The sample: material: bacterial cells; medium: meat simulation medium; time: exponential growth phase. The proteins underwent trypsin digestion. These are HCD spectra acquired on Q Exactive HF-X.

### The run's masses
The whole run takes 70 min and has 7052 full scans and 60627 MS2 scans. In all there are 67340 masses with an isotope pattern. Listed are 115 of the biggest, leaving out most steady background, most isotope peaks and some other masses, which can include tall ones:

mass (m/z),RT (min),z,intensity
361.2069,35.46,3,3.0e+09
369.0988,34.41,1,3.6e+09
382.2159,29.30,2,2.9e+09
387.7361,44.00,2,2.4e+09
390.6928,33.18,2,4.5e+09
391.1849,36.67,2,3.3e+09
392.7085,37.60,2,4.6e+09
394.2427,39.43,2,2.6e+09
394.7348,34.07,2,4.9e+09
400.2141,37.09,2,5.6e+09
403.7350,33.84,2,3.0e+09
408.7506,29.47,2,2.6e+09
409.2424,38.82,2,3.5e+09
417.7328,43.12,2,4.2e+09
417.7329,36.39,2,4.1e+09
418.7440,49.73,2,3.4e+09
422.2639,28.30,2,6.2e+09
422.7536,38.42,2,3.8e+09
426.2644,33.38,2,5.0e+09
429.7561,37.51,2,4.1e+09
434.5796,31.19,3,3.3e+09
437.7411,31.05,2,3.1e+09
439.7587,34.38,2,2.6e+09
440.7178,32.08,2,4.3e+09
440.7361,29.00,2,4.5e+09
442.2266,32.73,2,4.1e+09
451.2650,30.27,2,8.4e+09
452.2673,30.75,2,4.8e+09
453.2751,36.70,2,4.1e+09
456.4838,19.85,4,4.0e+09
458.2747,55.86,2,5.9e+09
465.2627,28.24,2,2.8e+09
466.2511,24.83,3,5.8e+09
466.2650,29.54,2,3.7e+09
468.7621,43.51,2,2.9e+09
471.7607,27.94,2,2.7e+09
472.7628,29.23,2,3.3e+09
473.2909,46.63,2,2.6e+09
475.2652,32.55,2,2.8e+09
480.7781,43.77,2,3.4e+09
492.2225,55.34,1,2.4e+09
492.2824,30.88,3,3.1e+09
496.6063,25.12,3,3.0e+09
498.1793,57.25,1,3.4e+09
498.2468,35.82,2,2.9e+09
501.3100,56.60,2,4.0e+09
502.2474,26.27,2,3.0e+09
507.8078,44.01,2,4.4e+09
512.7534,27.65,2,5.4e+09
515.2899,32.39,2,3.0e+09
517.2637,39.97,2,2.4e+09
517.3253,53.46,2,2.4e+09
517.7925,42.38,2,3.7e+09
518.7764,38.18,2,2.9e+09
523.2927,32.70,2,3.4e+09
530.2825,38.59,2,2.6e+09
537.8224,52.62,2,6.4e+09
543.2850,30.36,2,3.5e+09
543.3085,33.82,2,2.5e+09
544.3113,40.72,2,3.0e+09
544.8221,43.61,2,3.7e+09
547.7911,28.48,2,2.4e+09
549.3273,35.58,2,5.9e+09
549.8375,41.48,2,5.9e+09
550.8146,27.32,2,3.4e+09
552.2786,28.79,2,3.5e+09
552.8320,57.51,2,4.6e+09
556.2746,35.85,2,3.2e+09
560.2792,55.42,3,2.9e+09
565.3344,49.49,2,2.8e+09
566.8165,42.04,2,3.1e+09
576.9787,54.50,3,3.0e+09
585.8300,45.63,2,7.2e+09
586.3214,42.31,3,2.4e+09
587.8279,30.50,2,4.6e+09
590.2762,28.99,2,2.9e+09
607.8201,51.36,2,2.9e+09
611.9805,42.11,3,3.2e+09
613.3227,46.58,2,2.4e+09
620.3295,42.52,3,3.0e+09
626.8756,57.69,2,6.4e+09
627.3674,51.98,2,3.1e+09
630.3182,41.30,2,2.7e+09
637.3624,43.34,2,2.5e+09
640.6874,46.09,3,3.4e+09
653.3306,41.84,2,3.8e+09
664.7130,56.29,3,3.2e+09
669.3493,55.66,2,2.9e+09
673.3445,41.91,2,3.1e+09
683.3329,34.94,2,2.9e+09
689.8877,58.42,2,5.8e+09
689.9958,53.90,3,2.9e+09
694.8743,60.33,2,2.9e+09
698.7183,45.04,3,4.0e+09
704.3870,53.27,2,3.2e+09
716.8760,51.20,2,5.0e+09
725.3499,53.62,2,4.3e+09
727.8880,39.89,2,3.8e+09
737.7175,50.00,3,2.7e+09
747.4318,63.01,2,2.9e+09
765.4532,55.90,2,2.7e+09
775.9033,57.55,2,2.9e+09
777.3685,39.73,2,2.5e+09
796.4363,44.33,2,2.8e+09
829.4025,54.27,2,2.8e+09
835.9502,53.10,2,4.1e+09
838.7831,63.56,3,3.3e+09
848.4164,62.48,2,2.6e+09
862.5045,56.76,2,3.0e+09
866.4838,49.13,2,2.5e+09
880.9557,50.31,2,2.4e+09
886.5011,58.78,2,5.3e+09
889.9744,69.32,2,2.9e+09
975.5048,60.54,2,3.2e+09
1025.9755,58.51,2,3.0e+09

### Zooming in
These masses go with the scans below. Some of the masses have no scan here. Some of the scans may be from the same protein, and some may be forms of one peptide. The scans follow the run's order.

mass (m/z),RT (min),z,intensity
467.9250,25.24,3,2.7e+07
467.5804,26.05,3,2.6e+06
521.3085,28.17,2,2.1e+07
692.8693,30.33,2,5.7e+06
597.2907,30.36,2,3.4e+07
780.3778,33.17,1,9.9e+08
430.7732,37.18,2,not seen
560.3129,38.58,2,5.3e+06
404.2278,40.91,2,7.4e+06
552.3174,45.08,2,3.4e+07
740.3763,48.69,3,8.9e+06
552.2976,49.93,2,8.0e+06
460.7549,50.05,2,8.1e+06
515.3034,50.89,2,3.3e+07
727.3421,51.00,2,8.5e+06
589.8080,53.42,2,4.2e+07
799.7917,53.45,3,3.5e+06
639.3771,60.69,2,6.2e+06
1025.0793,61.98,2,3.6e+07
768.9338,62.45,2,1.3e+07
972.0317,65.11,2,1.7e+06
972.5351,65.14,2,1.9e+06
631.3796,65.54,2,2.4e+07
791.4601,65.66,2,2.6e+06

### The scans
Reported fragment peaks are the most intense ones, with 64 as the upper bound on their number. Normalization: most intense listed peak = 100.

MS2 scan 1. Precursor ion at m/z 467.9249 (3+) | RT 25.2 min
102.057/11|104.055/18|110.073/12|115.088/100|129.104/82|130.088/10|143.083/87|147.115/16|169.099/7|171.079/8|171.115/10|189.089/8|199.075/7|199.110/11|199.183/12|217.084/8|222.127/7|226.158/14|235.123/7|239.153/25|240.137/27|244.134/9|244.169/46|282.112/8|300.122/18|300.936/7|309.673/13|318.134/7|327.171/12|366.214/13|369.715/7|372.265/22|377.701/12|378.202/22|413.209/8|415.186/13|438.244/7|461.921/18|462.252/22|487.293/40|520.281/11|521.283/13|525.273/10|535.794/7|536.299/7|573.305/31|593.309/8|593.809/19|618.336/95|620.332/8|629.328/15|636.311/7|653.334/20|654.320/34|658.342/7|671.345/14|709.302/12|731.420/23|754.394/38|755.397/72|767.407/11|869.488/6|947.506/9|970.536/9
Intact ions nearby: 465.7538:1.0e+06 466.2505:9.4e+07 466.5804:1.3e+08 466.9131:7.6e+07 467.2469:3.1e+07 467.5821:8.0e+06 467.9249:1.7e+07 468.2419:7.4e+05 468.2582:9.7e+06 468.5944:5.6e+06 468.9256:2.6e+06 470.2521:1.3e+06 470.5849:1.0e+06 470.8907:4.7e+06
Call: QKPTSEIMDKPK
Conf.: 99%
Alternative assignments: none
Assigned peaks: 618.336 y5; 129.104 y1-H2O; 244.169 y2; 487.293 y4; 654.320 b6-NH3; 573.305 y10^2; 240.137 b2-NH3; 239.153 b2-H2O; 731.420 y6; 372.265 y3; 462.252 p-NH3^3; 653.334 b6-H2O; 104.055 imm M; 461.921 p-H2O^3; 300.122 internal TSE-H2O; 147.115 y1; 226.158 y2-H2O; 671.345 b6; 309.673 y5^2; 415.186 internal PTSE; 366.214 y6^2; 327.171 b6-H2O^2; 767.407 b7-NH3; 102.057 imm E; 525.273 b5-NH3; 130.088 y1-NH3; 947.506 y8; 169.099 b3-NH3^2; 438.244 b4-NH3; 318.134 internal TSE

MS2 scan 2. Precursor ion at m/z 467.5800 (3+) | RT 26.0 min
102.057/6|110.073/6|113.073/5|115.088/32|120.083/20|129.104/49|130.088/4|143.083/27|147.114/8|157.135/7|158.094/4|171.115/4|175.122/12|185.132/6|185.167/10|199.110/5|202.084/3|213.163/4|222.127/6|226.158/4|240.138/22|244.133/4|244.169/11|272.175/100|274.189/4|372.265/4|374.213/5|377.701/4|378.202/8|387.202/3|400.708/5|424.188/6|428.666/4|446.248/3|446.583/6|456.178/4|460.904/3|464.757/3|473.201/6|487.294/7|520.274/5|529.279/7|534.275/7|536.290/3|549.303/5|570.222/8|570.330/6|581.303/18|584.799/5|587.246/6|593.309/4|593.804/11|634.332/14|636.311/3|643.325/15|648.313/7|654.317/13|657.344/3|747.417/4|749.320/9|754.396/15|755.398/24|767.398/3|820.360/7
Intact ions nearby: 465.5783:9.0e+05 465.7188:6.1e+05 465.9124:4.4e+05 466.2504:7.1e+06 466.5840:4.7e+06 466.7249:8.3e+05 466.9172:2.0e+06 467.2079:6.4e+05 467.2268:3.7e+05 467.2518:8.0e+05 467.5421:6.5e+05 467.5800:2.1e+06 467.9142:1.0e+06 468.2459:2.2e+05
Compared with scan 1, the neutral mass is about 1.03 Da lighter. The peaks in common include scan 1's y1, y2, y3 and y4.
Call: (pyro)-QKPTSEIM(ox)DKPK
Conf.: 99%
Alternative assignments: none
Assigned peaks: 129.104 y1-H2O; 240.138 b2; 581.303 y10^2; 634.332 y5; 654.317 b6; 244.169 y2; 147.114 y1; 487.294 y4; 570.330 y5-CH4SO; 102.057 imm E; 222.127 b2-H2O; 549.303 y10-CH4SO^2; 374.213 y6^2; 130.088 y1-NH3; 372.265 y3; 226.158 y2-H2O; 747.417 y6; 767.398 b7; 636.311 b6-H2O; 446.248 p-CH4SO^3

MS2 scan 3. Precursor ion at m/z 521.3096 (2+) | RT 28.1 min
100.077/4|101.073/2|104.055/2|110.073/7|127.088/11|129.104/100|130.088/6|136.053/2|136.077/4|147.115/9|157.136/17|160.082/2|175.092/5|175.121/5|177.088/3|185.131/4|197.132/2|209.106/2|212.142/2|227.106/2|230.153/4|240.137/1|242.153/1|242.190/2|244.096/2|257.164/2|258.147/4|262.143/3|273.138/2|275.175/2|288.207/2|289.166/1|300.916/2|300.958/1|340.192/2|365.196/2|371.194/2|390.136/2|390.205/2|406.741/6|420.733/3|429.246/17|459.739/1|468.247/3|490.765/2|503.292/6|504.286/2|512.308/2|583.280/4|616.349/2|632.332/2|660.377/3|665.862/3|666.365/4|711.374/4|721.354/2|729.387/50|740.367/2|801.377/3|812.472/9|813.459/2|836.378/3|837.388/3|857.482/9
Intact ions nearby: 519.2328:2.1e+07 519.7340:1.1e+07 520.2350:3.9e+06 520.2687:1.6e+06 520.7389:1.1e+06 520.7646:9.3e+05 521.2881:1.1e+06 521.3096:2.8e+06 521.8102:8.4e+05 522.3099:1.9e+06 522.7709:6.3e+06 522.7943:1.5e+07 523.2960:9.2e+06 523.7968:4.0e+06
Call: AIKPELQDK
Conf.: 98%
Alternative assignments: none
Assigned peaks: 129.104 y1-H2O; 729.387 y6; 429.246 y7^2; 157.136 a2; 857.482 y7; 147.115 y1; 503.292 y4; 130.088 y1-NH3; 185.131 b2; 583.280 internal PELQD; 711.374 y6-H2O; 420.733 y7-NH3^2; 262.143 y2; 390.205 y3; 340.192 internal PEL; 197.132 b4-NH3^2; 101.073 imm Q; 365.196 y6^2; 632.332 y5; 371.194 internal ELQ

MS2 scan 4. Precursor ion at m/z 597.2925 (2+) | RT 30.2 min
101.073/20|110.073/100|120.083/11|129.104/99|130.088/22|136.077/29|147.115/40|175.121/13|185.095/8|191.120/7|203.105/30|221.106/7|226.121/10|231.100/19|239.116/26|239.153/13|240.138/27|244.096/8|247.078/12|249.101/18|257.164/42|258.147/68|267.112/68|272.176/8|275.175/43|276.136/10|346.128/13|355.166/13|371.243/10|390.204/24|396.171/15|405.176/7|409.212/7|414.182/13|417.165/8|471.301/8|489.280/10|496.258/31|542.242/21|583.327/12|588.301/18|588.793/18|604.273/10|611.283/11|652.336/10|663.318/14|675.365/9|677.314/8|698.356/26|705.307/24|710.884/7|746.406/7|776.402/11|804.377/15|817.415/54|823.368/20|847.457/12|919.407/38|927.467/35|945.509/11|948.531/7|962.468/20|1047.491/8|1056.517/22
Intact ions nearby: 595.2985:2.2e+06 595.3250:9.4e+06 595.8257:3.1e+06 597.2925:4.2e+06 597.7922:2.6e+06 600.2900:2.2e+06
Call: HEFQYVDQK
Conf.: 99%
Alternative assignments: none
Assigned peaks: 110.073 imm H; 129.104 y1-H2O; 258.147 y2-NH3; 267.112 b2; 275.175 y2; 257.164 y2-H2O; 147.115 y1; 919.407 b7; 927.467 y7; 136.077 imm Y; 239.116 a2; 705.307 b5; 390.204 y3; 130.088 y1-NH3; 1056.517 y8; 542.242 b4; 101.073 imm Q; 249.101 b2-H2O; 396.171 b3-H2O; 804.377 b6; 414.182 b3; 120.083 imm F; 652.336 y5; 276.136 internal FQ; 677.314 a5; 244.096 internal DQ
Further peaks fit a co-eluting peptide: LTRPDDFSSR, 2+, precursor 597.31. Ions: 175.121 y1; 371.243 b3; 496.258 y4; 583.327 b5; 611.283 y5; 698.356 b6; 823.368 y7

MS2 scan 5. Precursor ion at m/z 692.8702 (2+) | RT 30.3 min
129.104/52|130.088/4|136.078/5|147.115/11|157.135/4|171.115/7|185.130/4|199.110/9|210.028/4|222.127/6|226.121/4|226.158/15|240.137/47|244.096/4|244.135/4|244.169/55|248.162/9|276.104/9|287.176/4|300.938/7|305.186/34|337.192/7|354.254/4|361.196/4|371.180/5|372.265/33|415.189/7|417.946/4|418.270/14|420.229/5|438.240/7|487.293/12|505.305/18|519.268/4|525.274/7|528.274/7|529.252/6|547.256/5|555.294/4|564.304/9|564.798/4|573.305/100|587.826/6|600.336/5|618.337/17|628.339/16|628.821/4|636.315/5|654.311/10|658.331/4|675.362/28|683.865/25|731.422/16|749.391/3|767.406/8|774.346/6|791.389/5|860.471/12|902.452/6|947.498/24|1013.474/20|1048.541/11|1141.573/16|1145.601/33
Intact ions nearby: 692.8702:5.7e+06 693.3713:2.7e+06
Compared with scan 2, this peptide measures about 15.99 Da lighter. The peaks in common include scan 2's b2, b6, b7, y1, y2, y3 and y4. Shifted by that mass, divided by the ion's charge: that scan's y5 to 618.337, y6 to 731.422, y10^2 to 573.305.
Call: (pyro)-QKPTSEIMDKPK
Conf.: 99%
Alternative assignments: none
Assigned peaks: 573.305 y10^2; 244.169 y2; 129.104 y1-H2O; 240.137 b2; 372.265 y3; 1145.601 y10; 683.865 p-H2O^2; 947.498 y8; 1013.474 b9; 618.337 y5; 1141.573 b10; 731.422 y6; 226.158 y2-H2O; 860.471 y7; 487.293 y4; 1048.541 y9; 147.115 y1; 654.311 b6; 564.304 y10-H2O^2; 199.110 internal PT; 767.406 b7; 525.274 b5; 438.240 b4; 337.192 b3; 415.189 internal PTSE; 171.115 internal PT-CO; 528.274 internal PTSEI; 222.127 b2-H2O; 420.229 b4-H2O; 130.088 y1-NH3; 354.254 y3-H2O; 749.391 b7-H2O

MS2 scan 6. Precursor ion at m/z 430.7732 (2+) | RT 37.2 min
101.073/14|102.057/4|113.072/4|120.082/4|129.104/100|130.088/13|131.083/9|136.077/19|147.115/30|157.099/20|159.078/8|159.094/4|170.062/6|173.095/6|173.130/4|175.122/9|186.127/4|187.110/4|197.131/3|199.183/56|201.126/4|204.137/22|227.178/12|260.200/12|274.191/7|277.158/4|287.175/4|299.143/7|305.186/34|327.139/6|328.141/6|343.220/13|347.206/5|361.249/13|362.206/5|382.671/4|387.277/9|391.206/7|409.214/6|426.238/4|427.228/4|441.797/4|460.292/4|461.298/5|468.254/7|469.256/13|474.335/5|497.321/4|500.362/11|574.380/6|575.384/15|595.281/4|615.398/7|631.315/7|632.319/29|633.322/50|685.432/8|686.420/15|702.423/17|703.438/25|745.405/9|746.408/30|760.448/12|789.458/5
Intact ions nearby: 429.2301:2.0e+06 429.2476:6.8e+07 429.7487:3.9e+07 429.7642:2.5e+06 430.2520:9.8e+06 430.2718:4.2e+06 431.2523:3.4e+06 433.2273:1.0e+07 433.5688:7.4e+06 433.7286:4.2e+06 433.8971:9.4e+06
Call: GVQTITIK at M+1
Conf.: 99%
Alternative assignments: none
Assigned peaks: 129.104 a2; 147.115 y1; 703.438 y6; 157.099 b2; 686.420 y6-NH3; 575.384 y5; 101.073 imm Q; 343.220 y6-H2O^2; 130.088 y1-NH3; 361.249 y3; 260.200 y2; 685.432 y6-H2O; 474.335 y4

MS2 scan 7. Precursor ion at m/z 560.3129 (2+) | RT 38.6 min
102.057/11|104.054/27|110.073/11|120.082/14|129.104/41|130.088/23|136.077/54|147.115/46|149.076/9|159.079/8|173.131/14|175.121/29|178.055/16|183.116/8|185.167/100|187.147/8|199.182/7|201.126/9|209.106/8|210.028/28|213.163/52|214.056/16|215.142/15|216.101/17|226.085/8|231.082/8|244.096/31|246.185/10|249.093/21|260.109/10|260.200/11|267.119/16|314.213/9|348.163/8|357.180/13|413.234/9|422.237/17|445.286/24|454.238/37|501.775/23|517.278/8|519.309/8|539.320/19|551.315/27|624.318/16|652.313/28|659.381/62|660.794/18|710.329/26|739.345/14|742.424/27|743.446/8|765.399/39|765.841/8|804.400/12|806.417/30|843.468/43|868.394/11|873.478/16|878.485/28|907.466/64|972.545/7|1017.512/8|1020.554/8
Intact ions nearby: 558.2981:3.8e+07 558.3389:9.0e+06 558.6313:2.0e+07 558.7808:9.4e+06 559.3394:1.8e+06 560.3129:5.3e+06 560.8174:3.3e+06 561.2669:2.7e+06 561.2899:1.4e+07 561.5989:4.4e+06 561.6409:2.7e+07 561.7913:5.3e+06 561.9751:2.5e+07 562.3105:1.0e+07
Call: VLTM(ox)VDGGALK
Conf.: 99%
Alternative assignments: none
Assigned peaks: 185.167 a2; 907.466 y9; 659.381 y7; 213.163 b2; 147.115 y1; 843.468 y9-CH4SO; 129.104 y1-H2O; 454.238 y9^2; 806.417 y8; 104.054 imm M; 742.424 y8-CH4SO; 551.315 p-H2O^2; 445.286 y5; 130.088 y1-NH3; 501.775 y10-H2O^2; 422.237 y9-CH4SO^2; 260.200 y2; 314.213 b3; 348.163 internal TM(ox)V; 1020.554 y10

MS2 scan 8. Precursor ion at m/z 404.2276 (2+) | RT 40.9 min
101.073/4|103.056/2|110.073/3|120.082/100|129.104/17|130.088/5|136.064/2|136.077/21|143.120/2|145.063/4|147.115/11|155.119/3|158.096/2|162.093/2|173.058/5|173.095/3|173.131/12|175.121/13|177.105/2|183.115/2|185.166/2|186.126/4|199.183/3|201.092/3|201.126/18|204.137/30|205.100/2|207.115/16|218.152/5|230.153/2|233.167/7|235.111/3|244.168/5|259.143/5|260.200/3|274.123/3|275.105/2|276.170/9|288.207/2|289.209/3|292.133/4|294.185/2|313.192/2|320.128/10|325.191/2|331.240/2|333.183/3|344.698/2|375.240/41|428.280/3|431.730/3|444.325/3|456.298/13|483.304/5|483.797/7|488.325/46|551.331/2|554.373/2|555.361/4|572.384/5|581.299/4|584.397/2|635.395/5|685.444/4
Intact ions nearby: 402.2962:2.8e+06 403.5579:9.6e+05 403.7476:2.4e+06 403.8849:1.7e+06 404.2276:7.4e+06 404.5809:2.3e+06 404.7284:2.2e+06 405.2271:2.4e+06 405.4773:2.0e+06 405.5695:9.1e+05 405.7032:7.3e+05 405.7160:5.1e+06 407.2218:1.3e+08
Call: DGFIVTR
Conf.: 99%
Alternative assignments: none
Assigned peaks: 120.082 imm F; 488.325 y4; 375.240 y3; 201.126 internal VT; 175.121 y1; 173.131 internal VT-CO; 320.128 b3; 276.170 y2; 635.395 y5; 173.058 b2; 259.143 y2-NH3; 145.063 a2; 292.133 a3; 177.105 internal GF-CO; 183.115 internal VT-H2O; 205.100 internal GF; 158.096 y1-NH3

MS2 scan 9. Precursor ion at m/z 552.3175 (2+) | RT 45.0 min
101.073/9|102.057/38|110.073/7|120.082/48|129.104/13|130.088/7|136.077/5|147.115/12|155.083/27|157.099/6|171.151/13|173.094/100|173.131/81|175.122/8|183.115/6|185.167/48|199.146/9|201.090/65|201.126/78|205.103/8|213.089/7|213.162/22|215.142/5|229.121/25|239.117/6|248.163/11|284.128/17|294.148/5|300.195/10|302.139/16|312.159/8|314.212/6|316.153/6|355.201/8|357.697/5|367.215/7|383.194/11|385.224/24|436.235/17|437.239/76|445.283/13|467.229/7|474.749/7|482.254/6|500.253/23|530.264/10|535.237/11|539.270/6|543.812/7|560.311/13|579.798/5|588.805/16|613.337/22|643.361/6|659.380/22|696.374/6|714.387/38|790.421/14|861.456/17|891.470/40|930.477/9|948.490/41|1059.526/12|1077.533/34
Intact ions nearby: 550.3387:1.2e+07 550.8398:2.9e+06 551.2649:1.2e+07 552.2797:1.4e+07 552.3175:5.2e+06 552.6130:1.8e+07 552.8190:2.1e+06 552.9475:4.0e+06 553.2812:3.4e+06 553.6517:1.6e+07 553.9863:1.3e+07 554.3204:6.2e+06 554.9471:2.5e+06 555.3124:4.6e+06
Compared with scan 7, this peptide measures about 15.99 Da lighter. The peaks in common include that scan's b2, b3, y1, y5 and y7. Moved by the same mass: that scan's y8 to 790.421, y9 to 891.470.
Call: VLTMVDGGALK
Conf.: 99%
Alternative assignments: none
Assigned peaks: 437.239 y9-H2O^2; 185.167 a2; 891.470 y9; 213.162 b2; 659.380 y7; 790.421 y8; 560.311 y6; 129.104 y1-H2O; 445.283 y5; 147.115 y1; 130.088 y1-NH3; 314.212 b3

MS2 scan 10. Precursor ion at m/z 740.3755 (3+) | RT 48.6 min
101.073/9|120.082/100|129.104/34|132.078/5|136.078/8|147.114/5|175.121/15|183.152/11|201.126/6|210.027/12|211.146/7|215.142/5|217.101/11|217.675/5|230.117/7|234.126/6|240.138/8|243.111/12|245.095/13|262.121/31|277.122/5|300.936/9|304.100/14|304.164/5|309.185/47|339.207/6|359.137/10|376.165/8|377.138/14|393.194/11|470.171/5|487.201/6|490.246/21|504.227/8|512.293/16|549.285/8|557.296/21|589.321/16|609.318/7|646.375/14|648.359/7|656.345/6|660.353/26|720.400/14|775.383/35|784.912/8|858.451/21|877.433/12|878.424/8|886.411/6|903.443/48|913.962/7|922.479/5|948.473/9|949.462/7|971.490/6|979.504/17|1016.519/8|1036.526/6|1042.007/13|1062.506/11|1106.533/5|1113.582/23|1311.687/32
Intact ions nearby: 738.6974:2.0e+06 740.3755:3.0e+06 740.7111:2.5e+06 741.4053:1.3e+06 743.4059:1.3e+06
Call: FNNQFEKPTPIQDAVWER
Conf.: 99%
Alternative assignments: none
Assigned peaks: 120.082 imm F; 903.443 y7; 775.383 y6; 1311.687 y11; 262.121 b2; 660.353 y5; 1113.582 y9; 557.296 y9^2; 490.246 y3; 858.451 y14^2; 979.504 y16^2; 589.321 y4; 175.121 y1; 720.400 y12^2; 245.095 b2-NH3; 243.111 internal NQ; 183.152 internal PI-CO; 359.137 b3-NH3; 101.073 imm Q; 1016.519 y8; 376.165 b3; 784.912 y13^2; 504.227 b4; 211.146 internal PI; 913.962 y15-NH3^2; 487.201 b4-NH3; 1036.526 y17^2; 234.126 a2; 886.411 y7-NH3; 656.345 y11^2; 339.207 internal PIQ; 1106.533 b9; 922.479 y15^2; 277.122 internal FE; 304.164 y2

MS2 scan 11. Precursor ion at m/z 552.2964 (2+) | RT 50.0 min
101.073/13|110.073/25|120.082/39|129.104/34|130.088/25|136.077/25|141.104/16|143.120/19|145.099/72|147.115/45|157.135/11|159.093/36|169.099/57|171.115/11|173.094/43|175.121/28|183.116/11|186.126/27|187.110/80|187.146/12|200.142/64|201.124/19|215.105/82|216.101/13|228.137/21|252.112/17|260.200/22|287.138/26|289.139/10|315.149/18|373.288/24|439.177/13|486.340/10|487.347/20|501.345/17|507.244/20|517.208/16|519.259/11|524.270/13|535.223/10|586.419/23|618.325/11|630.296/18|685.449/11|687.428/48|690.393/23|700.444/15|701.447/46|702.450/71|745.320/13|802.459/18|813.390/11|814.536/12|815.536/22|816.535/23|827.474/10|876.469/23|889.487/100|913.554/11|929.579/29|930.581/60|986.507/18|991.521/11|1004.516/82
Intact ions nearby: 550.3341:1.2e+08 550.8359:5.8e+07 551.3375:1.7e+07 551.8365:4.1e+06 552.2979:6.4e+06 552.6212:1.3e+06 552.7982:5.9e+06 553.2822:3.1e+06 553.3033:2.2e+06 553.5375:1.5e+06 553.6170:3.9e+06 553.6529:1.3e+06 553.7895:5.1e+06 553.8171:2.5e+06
Call: VDSDWQLLK
Conf.: 99%
Alternative assignments: none
Assigned peaks: 889.487 y7; 1004.516 y8; 215.105 b2; 187.110 a2; 687.428 y5; 147.115 y1; 159.093 imm W; 129.104 y1-H2O; 130.088 y1-NH3; 373.288 y3; 260.200 y2; 986.507 y8-H2O; 802.459 y6; 501.345 y4; 517.208 internal SDWQ; 101.073 imm Q

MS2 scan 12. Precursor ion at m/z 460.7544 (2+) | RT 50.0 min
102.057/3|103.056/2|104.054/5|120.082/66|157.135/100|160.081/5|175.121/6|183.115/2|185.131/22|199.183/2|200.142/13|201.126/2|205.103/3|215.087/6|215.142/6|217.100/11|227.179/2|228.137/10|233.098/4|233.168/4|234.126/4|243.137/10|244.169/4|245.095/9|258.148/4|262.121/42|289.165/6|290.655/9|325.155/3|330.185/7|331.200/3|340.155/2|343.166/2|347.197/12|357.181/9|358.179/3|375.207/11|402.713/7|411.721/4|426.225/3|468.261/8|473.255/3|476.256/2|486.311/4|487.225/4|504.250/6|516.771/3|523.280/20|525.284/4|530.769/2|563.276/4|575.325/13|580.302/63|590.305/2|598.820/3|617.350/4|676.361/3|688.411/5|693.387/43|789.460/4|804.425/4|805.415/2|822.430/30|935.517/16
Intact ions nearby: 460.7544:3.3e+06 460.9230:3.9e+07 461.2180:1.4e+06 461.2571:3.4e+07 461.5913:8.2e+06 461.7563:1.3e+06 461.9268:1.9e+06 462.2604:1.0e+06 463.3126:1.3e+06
Call: MTLPFSPK
Conf.: 99%
Alternative assignments: none
Assigned peaks: 120.082 imm F; 575.325 y5; 215.087 b2-H2O; 104.054 imm M; 688.411 y6; 233.098 b2; 244.169 y2; 789.460 y7; 205.103 a2; 331.200 y3; 590.305 b5

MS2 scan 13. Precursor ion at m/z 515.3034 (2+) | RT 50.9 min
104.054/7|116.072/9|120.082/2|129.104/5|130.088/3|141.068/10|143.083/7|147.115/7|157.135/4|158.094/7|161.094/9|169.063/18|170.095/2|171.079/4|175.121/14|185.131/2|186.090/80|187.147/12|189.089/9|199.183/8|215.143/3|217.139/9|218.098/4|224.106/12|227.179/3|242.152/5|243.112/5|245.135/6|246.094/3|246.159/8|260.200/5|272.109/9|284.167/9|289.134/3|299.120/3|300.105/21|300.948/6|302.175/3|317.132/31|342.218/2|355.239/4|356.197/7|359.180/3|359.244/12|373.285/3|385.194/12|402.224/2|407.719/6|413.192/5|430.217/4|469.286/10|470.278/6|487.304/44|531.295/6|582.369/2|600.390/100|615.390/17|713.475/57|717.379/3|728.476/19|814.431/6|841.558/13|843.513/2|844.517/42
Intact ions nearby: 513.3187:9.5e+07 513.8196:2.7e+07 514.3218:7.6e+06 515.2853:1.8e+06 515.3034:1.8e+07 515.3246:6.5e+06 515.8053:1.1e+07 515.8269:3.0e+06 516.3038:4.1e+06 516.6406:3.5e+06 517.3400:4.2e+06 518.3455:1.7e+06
Call: ANMLIQLAR
Conf.: 99%
Alternative assignments: none
Assigned peaks: 600.390 y5; 186.090 b2; 713.475 y6; 487.304 y4; 844.517 y7; 317.132 b3; 300.105 b3-NH3; 169.063 b2-NH3; 175.121 y1; 359.244 y3; 217.139 internal ML-CO; 199.183 internal LI-CO; 246.159 y2; 158.094 a2; 104.054 imm M; 245.135 internal ML; 470.278 y4-NH3; 413.192 b4-NH3; 242.152 internal IQ; 430.217 b4; 157.135 internal LA-CO; 355.239 internal LIQ; 218.098 internal NM-CO; 359.180 internal NML; 246.094 internal NM; 227.179 internal LI; 289.134 a3; 299.120 b3-H2O; 402.224 a4; 342.218 y3-NH3; 185.131 internal LA
Further peaks fit a co-eluting peptide: STLINQIIK, 2+, precursor 515.33. Ions: 147.115 y1; 189.089 b2; 260.200 y2; 302.175 b3; 373.285 y3; 615.390 y5; 728.476 y6; 841.558 y7

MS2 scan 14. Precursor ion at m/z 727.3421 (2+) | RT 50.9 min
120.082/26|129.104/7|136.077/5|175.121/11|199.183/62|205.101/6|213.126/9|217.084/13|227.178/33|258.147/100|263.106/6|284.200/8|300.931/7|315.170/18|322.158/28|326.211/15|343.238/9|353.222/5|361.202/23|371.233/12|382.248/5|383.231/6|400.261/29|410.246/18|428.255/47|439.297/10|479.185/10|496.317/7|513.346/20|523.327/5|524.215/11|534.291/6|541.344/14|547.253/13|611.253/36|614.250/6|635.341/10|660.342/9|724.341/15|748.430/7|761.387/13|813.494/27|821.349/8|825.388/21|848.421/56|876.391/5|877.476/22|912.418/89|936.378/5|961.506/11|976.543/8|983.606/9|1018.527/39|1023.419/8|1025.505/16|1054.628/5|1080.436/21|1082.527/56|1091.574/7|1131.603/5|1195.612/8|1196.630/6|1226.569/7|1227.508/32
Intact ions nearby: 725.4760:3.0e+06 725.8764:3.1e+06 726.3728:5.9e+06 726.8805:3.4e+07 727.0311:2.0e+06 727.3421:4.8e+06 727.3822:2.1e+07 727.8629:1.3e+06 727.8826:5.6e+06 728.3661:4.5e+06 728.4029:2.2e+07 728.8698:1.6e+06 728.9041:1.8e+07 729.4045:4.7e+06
Call: LIFGSDEESDWR
Conf.: 99%
Alternative assignments: none
Assigned peaks: 199.183 a2; 227.178 b2; 1227.508 y10; 120.082 imm F; 361.202 y2; 1080.436 y9; 175.121 y1; 821.349 y6; 1023.419 y8; 614.250 y10^2; 936.378 y7
Further peaks fit a co-eluting peptide: SGLLGLSTISSDM(ox)R, 2+, precursor 726.88. Ions: 258.147 b3; 322.158 y2; 371.233 b4; 428.255 b5; 541.344 b6; 611.253 y5; 724.341 y6; 825.388 y7; 912.418 y8; 1025.505 y9; 1082.527 y10; 1131.603 b12; 1195.612 y11

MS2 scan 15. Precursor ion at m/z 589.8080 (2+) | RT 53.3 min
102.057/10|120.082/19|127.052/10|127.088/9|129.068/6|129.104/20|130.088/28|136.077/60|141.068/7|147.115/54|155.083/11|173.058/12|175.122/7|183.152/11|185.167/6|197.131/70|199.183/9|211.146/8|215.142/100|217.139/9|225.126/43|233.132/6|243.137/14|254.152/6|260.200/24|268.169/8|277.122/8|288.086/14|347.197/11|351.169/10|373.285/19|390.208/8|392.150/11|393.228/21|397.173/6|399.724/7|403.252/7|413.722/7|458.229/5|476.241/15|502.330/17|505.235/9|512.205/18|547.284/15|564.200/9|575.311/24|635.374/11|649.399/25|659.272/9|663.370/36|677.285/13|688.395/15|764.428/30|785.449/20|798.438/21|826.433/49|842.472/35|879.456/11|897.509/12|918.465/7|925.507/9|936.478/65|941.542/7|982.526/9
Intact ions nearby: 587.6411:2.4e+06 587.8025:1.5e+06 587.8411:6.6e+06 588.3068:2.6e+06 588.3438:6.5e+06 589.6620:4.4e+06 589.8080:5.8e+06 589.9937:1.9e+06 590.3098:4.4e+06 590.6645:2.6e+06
Call: ELGDDFELIK
Conf.: 99%
Alternative assignments: none
Assigned peaks: 215.142 a2; 936.478 y8; 147.115 y1; 225.126 b2-H2O; 764.428 y6; 130.088 y1-NH3; 649.399 y5; 260.200 y2; 129.104 y1-H2O; 373.285 y3; 120.082 imm F; 512.205 b5-H2O; 502.330 y4; 288.086 internal GDD; 243.137 b2; 677.285 b6; 173.058 internal GD; 392.150 internal DFE; 879.456 y7; 102.057 a1; 659.272 b6-H2O; 505.235 internal DFEL; 277.122 internal FE; 390.208 internal FEL; 918.465 y8-H2O; 397.173 b4-H2O

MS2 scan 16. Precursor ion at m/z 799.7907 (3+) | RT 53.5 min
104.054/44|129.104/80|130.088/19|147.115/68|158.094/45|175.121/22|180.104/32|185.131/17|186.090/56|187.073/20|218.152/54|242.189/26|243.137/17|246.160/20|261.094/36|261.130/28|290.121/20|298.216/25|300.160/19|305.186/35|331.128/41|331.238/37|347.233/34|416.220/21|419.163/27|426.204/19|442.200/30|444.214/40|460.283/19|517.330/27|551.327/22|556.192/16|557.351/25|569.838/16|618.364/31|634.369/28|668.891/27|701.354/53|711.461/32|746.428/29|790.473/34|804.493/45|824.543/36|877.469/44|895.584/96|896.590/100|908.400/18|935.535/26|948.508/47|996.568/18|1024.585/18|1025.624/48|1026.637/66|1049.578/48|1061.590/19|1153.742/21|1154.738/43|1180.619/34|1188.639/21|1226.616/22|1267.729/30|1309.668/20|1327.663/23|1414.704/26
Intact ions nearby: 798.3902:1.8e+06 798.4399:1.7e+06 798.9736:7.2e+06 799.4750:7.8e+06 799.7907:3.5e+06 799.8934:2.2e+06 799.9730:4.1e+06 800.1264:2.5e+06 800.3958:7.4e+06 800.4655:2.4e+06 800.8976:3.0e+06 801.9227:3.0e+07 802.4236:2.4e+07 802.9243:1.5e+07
Call: RTQVLILAPSQELAMQTTAVAR
Conf.: 90%
Alternative assignments: none
Assigned peaks: 895.584 b8; 948.508 y9; 158.094 y1-NH3; 877.469 y8; 104.054 imm M; 824.543 b7; 347.233 b6-H2O^2; 711.461 b6; 618.364 y6; 442.200 internal PSQE; 746.428 y7; 668.891 b12^2; 298.216 internal ILA; 175.121 y1; 246.160 y2; 1061.590 y10
Further peaks fit a co-eluting peptide: GSGELKEPIILELAK, 2+, precursor 798.97. Ions: 147.115 y1; 218.152 y2; 331.128 b4; 331.238 y3; 444.214 b5; 460.283 y4; 701.354 b7; 896.590 y8; 1024.585 b10; 1153.742 y10

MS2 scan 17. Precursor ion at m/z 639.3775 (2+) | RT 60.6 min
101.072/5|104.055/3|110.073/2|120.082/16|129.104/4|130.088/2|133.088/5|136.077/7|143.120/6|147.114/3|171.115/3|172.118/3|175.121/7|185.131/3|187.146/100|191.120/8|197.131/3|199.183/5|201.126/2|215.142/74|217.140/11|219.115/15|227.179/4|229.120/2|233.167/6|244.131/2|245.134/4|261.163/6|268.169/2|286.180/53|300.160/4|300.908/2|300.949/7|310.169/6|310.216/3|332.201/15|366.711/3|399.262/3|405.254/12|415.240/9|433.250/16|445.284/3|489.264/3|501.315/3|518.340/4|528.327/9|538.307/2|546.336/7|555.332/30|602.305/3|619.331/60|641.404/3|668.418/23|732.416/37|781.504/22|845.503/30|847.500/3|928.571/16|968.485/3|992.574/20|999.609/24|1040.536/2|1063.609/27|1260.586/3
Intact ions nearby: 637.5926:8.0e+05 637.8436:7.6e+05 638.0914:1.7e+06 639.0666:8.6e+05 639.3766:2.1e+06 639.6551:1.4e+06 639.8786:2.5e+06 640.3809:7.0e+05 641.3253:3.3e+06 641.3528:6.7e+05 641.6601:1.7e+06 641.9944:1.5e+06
Call: TLAFILPM(ox)LSR
Conf.: 99%
Alternative assignments: none
Assigned peaks: 187.146 a2; 215.142 b2; 619.331 y5; 286.180 b3; 732.416 y6; 845.503 y7; 555.332 y5-CH4SO; 1063.609 y9; 999.609 y9-CH4SO; 668.418 y6-CH4SO; 781.504 y7-CH4SO; 992.574 y8; 433.250 b4; 928.571 y8-CH4SO; 120.082 imm F; 332.201 internal LAF; 219.115 internal AF; 405.254 a4; 415.240 b4-H2O; 528.327 b5-H2O; 191.120 internal AF-CO; 175.121 y1; 546.336 b5; 310.169 y5^2; 233.167 internal FI-CO; 261.163 internal FI; 199.183 internal IL-CO; 518.340 a5; 227.179 internal IL; 104.055 imm M; 185.131 internal LA; 445.284 internal LAFI; 602.305 y5-NH3; 641.404 b6-H2O; 366.711 y6^2; 197.131 b2-H2O; 201.126 internal LS; 268.169 b3-H2O

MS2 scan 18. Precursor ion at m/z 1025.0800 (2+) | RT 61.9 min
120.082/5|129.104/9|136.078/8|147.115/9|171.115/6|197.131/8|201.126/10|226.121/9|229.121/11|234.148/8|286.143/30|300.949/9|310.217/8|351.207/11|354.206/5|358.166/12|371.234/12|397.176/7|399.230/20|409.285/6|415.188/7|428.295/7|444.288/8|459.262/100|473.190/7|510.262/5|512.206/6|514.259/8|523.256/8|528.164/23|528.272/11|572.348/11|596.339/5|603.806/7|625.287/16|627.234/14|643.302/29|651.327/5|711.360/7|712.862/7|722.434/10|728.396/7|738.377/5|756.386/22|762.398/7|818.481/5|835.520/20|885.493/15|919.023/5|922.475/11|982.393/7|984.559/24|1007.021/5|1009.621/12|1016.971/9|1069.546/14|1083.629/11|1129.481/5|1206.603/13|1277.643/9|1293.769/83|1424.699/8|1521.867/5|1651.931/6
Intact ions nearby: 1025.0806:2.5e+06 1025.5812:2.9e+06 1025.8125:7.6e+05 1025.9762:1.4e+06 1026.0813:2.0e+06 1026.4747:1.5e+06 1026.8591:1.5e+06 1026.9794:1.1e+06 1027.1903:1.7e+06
Call: GLDIEDLPLVVNAQIPQSK
Conf.: 50%
Alternative assignments: GLDIEDLPLVVNAQLPQSK, probability 50%
Assigned peaks, assuming the first: 459.262 y4; 1293.769 y12; 286.143 b3; 643.302 b6; 984.559 y9; 756.386 b7; 399.230 b4; 625.287 b6-H2O; 885.493 y8; 358.166 internal DIE; 371.234 a4; 229.121 internal LD; 572.348 y5; 528.272 b5; 1083.629 y10; 201.126 internal LD-CO; 226.121 internal PQ; 129.104 y1-H2O; 147.115 y1; 310.217 internal PLV; 234.148 y2; 473.190 internal DIED; 728.396 a7; 409.285 internal PLVV; 171.115 b2; 738.377 b7-H2O; 510.262 b5-H2O

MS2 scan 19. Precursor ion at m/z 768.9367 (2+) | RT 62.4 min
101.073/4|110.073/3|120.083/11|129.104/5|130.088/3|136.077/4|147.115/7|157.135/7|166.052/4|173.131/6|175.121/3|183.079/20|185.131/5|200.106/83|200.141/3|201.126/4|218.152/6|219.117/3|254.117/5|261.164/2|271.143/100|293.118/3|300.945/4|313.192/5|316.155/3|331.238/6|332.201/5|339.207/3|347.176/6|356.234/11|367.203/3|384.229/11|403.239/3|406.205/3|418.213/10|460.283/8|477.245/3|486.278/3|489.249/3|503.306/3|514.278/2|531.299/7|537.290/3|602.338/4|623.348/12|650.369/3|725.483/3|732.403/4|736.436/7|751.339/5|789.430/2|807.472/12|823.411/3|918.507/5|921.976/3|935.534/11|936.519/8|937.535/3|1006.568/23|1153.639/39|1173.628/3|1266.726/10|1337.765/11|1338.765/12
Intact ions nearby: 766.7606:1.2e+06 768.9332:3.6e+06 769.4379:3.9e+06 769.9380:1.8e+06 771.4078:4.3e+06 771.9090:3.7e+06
Call: AQAIFAQALYELAK
Conf.: 99%
Alternative assignments: none
Assigned peaks: 271.143 b3; 200.106 b2; 1153.639 y10; 1006.568 y9; 183.079 b2-NH3; 807.472 y7; 623.348 y5; 1338.765 y12 M+1; 356.234 a4; 1337.765 y12; 384.229 b4; 120.083 imm F; 935.534 y8; 418.213 internal FAQA; 1266.726 y11; 460.283 y4; 736.436 y6; 157.135 internal AI-CO; 147.115 y1; 531.299 b5; 331.238 y3; 218.152 y2; 347.176 internal FAQ; 918.507 y8-NH3; 313.192 internal QAI; 129.104 y1-H2O; 185.131 internal AI; 332.201 internal AIF; 254.117 b3-NH3; 602.338 b6; 201.126 y2-NH3; 136.077 imm Y; 101.073 imm Q; 200.141 y2-H2O; 403.239 internal AIFA; 130.088 y1-NH3; 219.117 internal FA; 406.205 internal LYE; 367.203 b4-NH3; 503.306 a5; 293.118 internal YE; 261.164 internal IF

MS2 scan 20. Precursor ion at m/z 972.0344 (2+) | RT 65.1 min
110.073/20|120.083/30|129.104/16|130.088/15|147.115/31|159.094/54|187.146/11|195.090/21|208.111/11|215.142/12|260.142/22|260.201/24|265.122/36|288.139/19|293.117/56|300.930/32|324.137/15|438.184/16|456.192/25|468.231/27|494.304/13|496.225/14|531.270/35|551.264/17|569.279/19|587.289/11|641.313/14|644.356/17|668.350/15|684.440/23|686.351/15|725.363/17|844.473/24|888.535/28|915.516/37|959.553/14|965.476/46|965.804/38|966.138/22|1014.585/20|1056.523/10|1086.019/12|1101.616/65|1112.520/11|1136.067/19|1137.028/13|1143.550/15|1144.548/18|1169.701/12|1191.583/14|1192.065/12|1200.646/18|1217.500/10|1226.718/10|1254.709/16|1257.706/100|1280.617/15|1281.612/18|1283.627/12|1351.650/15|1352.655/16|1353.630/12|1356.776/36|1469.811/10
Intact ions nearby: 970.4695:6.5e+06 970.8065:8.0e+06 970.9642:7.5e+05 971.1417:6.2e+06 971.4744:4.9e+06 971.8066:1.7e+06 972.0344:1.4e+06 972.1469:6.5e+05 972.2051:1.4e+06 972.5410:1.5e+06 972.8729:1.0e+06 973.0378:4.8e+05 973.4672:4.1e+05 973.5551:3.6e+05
Call: EWGTLVGVSVASLIGGANGR
Conf.: 99%
Alternative assignments: none
Assigned peaks: 1257.706 y14; 1101.616 y12; 159.094 imm W; 915.516 y10; 1356.776 y15; 531.270 y6; 456.192 b4-H2O; 844.473 y9; 1014.585 y11; 569.279 b5-H2O; 288.139 a2; 644.356 y7; 725.363 b7-H2O; 668.350 b6-H2O; 587.289 b5; 1469.811 b15

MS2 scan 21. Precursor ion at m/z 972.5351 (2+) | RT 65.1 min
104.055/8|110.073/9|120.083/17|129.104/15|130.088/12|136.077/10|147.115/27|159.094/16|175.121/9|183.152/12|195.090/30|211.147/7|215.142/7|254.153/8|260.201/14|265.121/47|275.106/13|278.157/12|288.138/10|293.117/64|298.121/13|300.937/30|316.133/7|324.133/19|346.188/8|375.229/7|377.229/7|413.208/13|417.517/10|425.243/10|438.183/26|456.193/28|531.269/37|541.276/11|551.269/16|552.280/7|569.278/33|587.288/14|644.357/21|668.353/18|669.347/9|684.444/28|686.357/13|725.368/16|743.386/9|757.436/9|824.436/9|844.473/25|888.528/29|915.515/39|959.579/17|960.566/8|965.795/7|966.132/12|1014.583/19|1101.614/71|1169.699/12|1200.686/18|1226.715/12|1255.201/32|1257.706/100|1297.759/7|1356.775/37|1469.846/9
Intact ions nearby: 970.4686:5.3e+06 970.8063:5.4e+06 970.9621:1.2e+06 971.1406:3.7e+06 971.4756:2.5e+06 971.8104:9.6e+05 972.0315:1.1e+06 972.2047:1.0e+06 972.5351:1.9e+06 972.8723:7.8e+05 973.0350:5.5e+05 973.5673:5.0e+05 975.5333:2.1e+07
Call: EWGTLVGVSVASLIGGANGR at M+1
Conf.: 99%
Alternative assignments: none
Assigned peaks: 1257.706 y14; 1101.614 y12; 915.515 y10; 531.269 y6; 1356.775 y15; 569.278 b5-H2O; 456.193 b4-H2O; 844.473 y9; 644.357 y7; 1014.583 y11; 1200.686 y13; 668.353 b6-H2O; 159.094 imm W; 725.368 b7-H2O; 587.288 b5; 298.121 b2-H2O; 686.357 b6; 288.138 a2; 1469.846 y16; 824.436 b8-H2O; 175.121 y1; 757.436 y8; 743.386 b7; 346.188 y3; 316.133 b2; 215.142 internal TL

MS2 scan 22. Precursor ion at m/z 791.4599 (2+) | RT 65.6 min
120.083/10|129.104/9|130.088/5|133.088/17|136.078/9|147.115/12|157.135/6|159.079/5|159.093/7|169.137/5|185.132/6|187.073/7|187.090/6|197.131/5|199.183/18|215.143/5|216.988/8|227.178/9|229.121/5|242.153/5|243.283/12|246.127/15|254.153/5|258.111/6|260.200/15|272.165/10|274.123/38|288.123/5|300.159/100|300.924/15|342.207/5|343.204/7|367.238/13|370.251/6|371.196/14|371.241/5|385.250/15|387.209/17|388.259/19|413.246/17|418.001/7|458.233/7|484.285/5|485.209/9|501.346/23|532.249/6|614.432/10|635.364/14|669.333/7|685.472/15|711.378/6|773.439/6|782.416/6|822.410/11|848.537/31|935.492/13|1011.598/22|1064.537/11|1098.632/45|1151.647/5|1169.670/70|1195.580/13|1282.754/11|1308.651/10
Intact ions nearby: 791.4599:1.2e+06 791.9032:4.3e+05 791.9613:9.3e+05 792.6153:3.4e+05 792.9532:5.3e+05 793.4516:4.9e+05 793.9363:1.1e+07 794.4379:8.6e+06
Call: ADLIASYYALLQLK
Conf.: 99%
Alternative assignments: none
Assigned peaks: 300.159 b3; 1169.670 y10; 1098.632 y9; 848.537 y7; 501.346 y4; 1011.598 y8; 388.259 y3; 199.183 internal LI-CO; 413.246 b4; 685.472 y6; 260.200 y2; 385.250 a4; 147.115 y1; 1282.754 y11; 272.165 a3; 614.432 y5; 227.178 internal LI; 485.209 internal ASYY; 129.104 y1-H2O; 136.078 imm Y; 187.073 b2; 185.132 internal IA; 370.251 y3-H2O; 157.135 internal IA-CO; 242.153 internal LQ; 484.285 b5; 1151.647 y10-H2O; 229.121 internal DL; 159.079 a2; 130.088 y1-NH3; 342.207 internal DLI
Further peaks fit a co-eluting peptide: SWLMELAEEQFAK, 2+, precursor 791.39. Ions: 274.123 b2; 387.209 b3; 822.410 y7; 935.492 y8; 1064.537 y9; 1195.580 y10

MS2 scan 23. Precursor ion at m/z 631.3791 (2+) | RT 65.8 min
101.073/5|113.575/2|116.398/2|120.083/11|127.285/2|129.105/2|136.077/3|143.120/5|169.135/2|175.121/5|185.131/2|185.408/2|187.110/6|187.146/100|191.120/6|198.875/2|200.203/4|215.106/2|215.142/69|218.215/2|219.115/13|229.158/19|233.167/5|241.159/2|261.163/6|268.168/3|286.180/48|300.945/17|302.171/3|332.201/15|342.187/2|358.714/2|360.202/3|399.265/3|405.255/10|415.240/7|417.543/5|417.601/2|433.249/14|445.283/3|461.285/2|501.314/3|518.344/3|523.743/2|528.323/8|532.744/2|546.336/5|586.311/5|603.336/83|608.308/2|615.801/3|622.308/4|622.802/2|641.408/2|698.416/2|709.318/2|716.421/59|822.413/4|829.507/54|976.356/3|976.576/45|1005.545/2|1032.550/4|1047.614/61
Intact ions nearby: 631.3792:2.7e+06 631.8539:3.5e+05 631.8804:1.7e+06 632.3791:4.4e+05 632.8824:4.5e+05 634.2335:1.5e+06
Compared with scan 17, this peptide measures about 16.00 Da lighter. The peaks in common include scan 17's b2, b3, b4, b5 and y1. Moved by the same mass, divided by the ion's charge: scan 17's y5 to 603.336, y5^2 to 302.171, y6 to 716.421, y6^2 to 358.714, y7 to 829.507.
Call: TLAFILPMLSR
Conf.: 99%
Alternative assignments: none
Assigned peaks: 187.146 a2; 603.336 y5; 215.142 b2; 1047.614 y9; 716.421 y6; 829.507 y7; 286.180 b3; 976.576 y8; 332.201 internal LAF; 433.249 b4; 219.115 internal AF; 120.083 imm F; 405.255 a4; 528.323 b5-H2O; 415.240 b4-H2O; 261.163 internal FI; 191.120 internal AF-CO; 175.121 y1; 586.311 y5-NH3; 546.336 b5; 233.167 internal FI-CO; 302.171 y5^2; 268.168 b3-H2O; 518.344 a5; 445.283 internal LAFI; 185.131 internal LA; 358.714 y6^2; 641.408 b6-H2O; 342.187 internal LPM; 698.416 y6-H2O

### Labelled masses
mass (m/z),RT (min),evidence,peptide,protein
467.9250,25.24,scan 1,QKPTSEIMDKPK,DEAD/DEAH box helicase (A0AB35G1P2)
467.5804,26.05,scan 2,(pyro)-QKPTSEIM(ox)DKPK,DEAD/DEAH box helicase (A0AB35G1P2)
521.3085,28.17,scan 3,AIKPELQDK,a variant or close relative of DEAD/DEAH box helicase (A0AB35G1P2)
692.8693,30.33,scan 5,(pyro)-QKPTSEIMDKPK,DEAD/DEAH box helicase (A0AB35G1P2)
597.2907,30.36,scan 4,HEFQYVDQK,DEAD/DEAH box helicase (A0AB35G1P2)
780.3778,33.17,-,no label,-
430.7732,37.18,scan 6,GVQTITIK at M+1,pepV
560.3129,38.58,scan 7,VLTM(ox)VDGGALK,DEAD/DEAH box helicase (A0AB35G1P2)
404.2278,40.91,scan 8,DGFIVTR,pepV
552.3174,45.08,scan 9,VLTMVDGGALK,DEAD/DEAH box helicase (A0AB35G1P2)
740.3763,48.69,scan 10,FNNQFEKPTPIQDAVWER,DEAD/DEAH box helicase (A0AB35G1P2)
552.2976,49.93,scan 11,VDSDWQLLK,pepV
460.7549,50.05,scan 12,MTLPFSPK,pepV
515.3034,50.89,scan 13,ANMLIQLAR,DEAD/DEAH box helicase (A0AB35G1P2)
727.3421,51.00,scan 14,LIFGSDEESDWR,pepV
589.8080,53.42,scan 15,ELGDDFELIK,DEAD/DEAH box helicase (A0AB35G1P2)
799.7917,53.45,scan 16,RTQVLILAPSQELAMQTTAVAR,DEAD/DEAH box helicase (A0AB35G1P2)
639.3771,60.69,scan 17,TLAFILPM(ox)LSR,DEAD/DEAH box helicase (A0AB35G1P2)
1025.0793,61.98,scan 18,GLDIEDLPLVVNAQIPQSK (I or L uncertain),DEAD/DEAH box helicase (A0AB35G1P2)
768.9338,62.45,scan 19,AQAIFAQALYELAK,pepV
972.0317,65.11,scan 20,EWGTLVGVSVASLIGGANGR,DEAD/DEAH box helicase (A0AB35G1P2)
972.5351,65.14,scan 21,EWGTLVGVSVASLIGGANGR at M+1,DEAD/DEAH box helicase (A0AB35G1P2)
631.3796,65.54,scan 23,TLAFILPMLSR,DEAD/DEAH box helicase (A0AB35G1P2)
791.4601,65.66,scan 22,ADLIASYYALLQLK,pepV

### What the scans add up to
- Scans 1, 2, 3, 4, 5, 7, 9, 10, 13, 15, 16, 17, 18, 20, 21 and 23: 11 peptides of DEAD/DEAH box helicase (KII88_08825, A0AB35G1P2) or of its close relatives.
- Scans 6, 8, 11, 12, 14, 19 and 22: 7 peptides of Dipeptidase PepV (pepV, A0AB35G0P2). These scans cover residues 62-68, 106-113, 129-142, 154-165, 195-202, 209-217 and 468-481 of its 481 residues.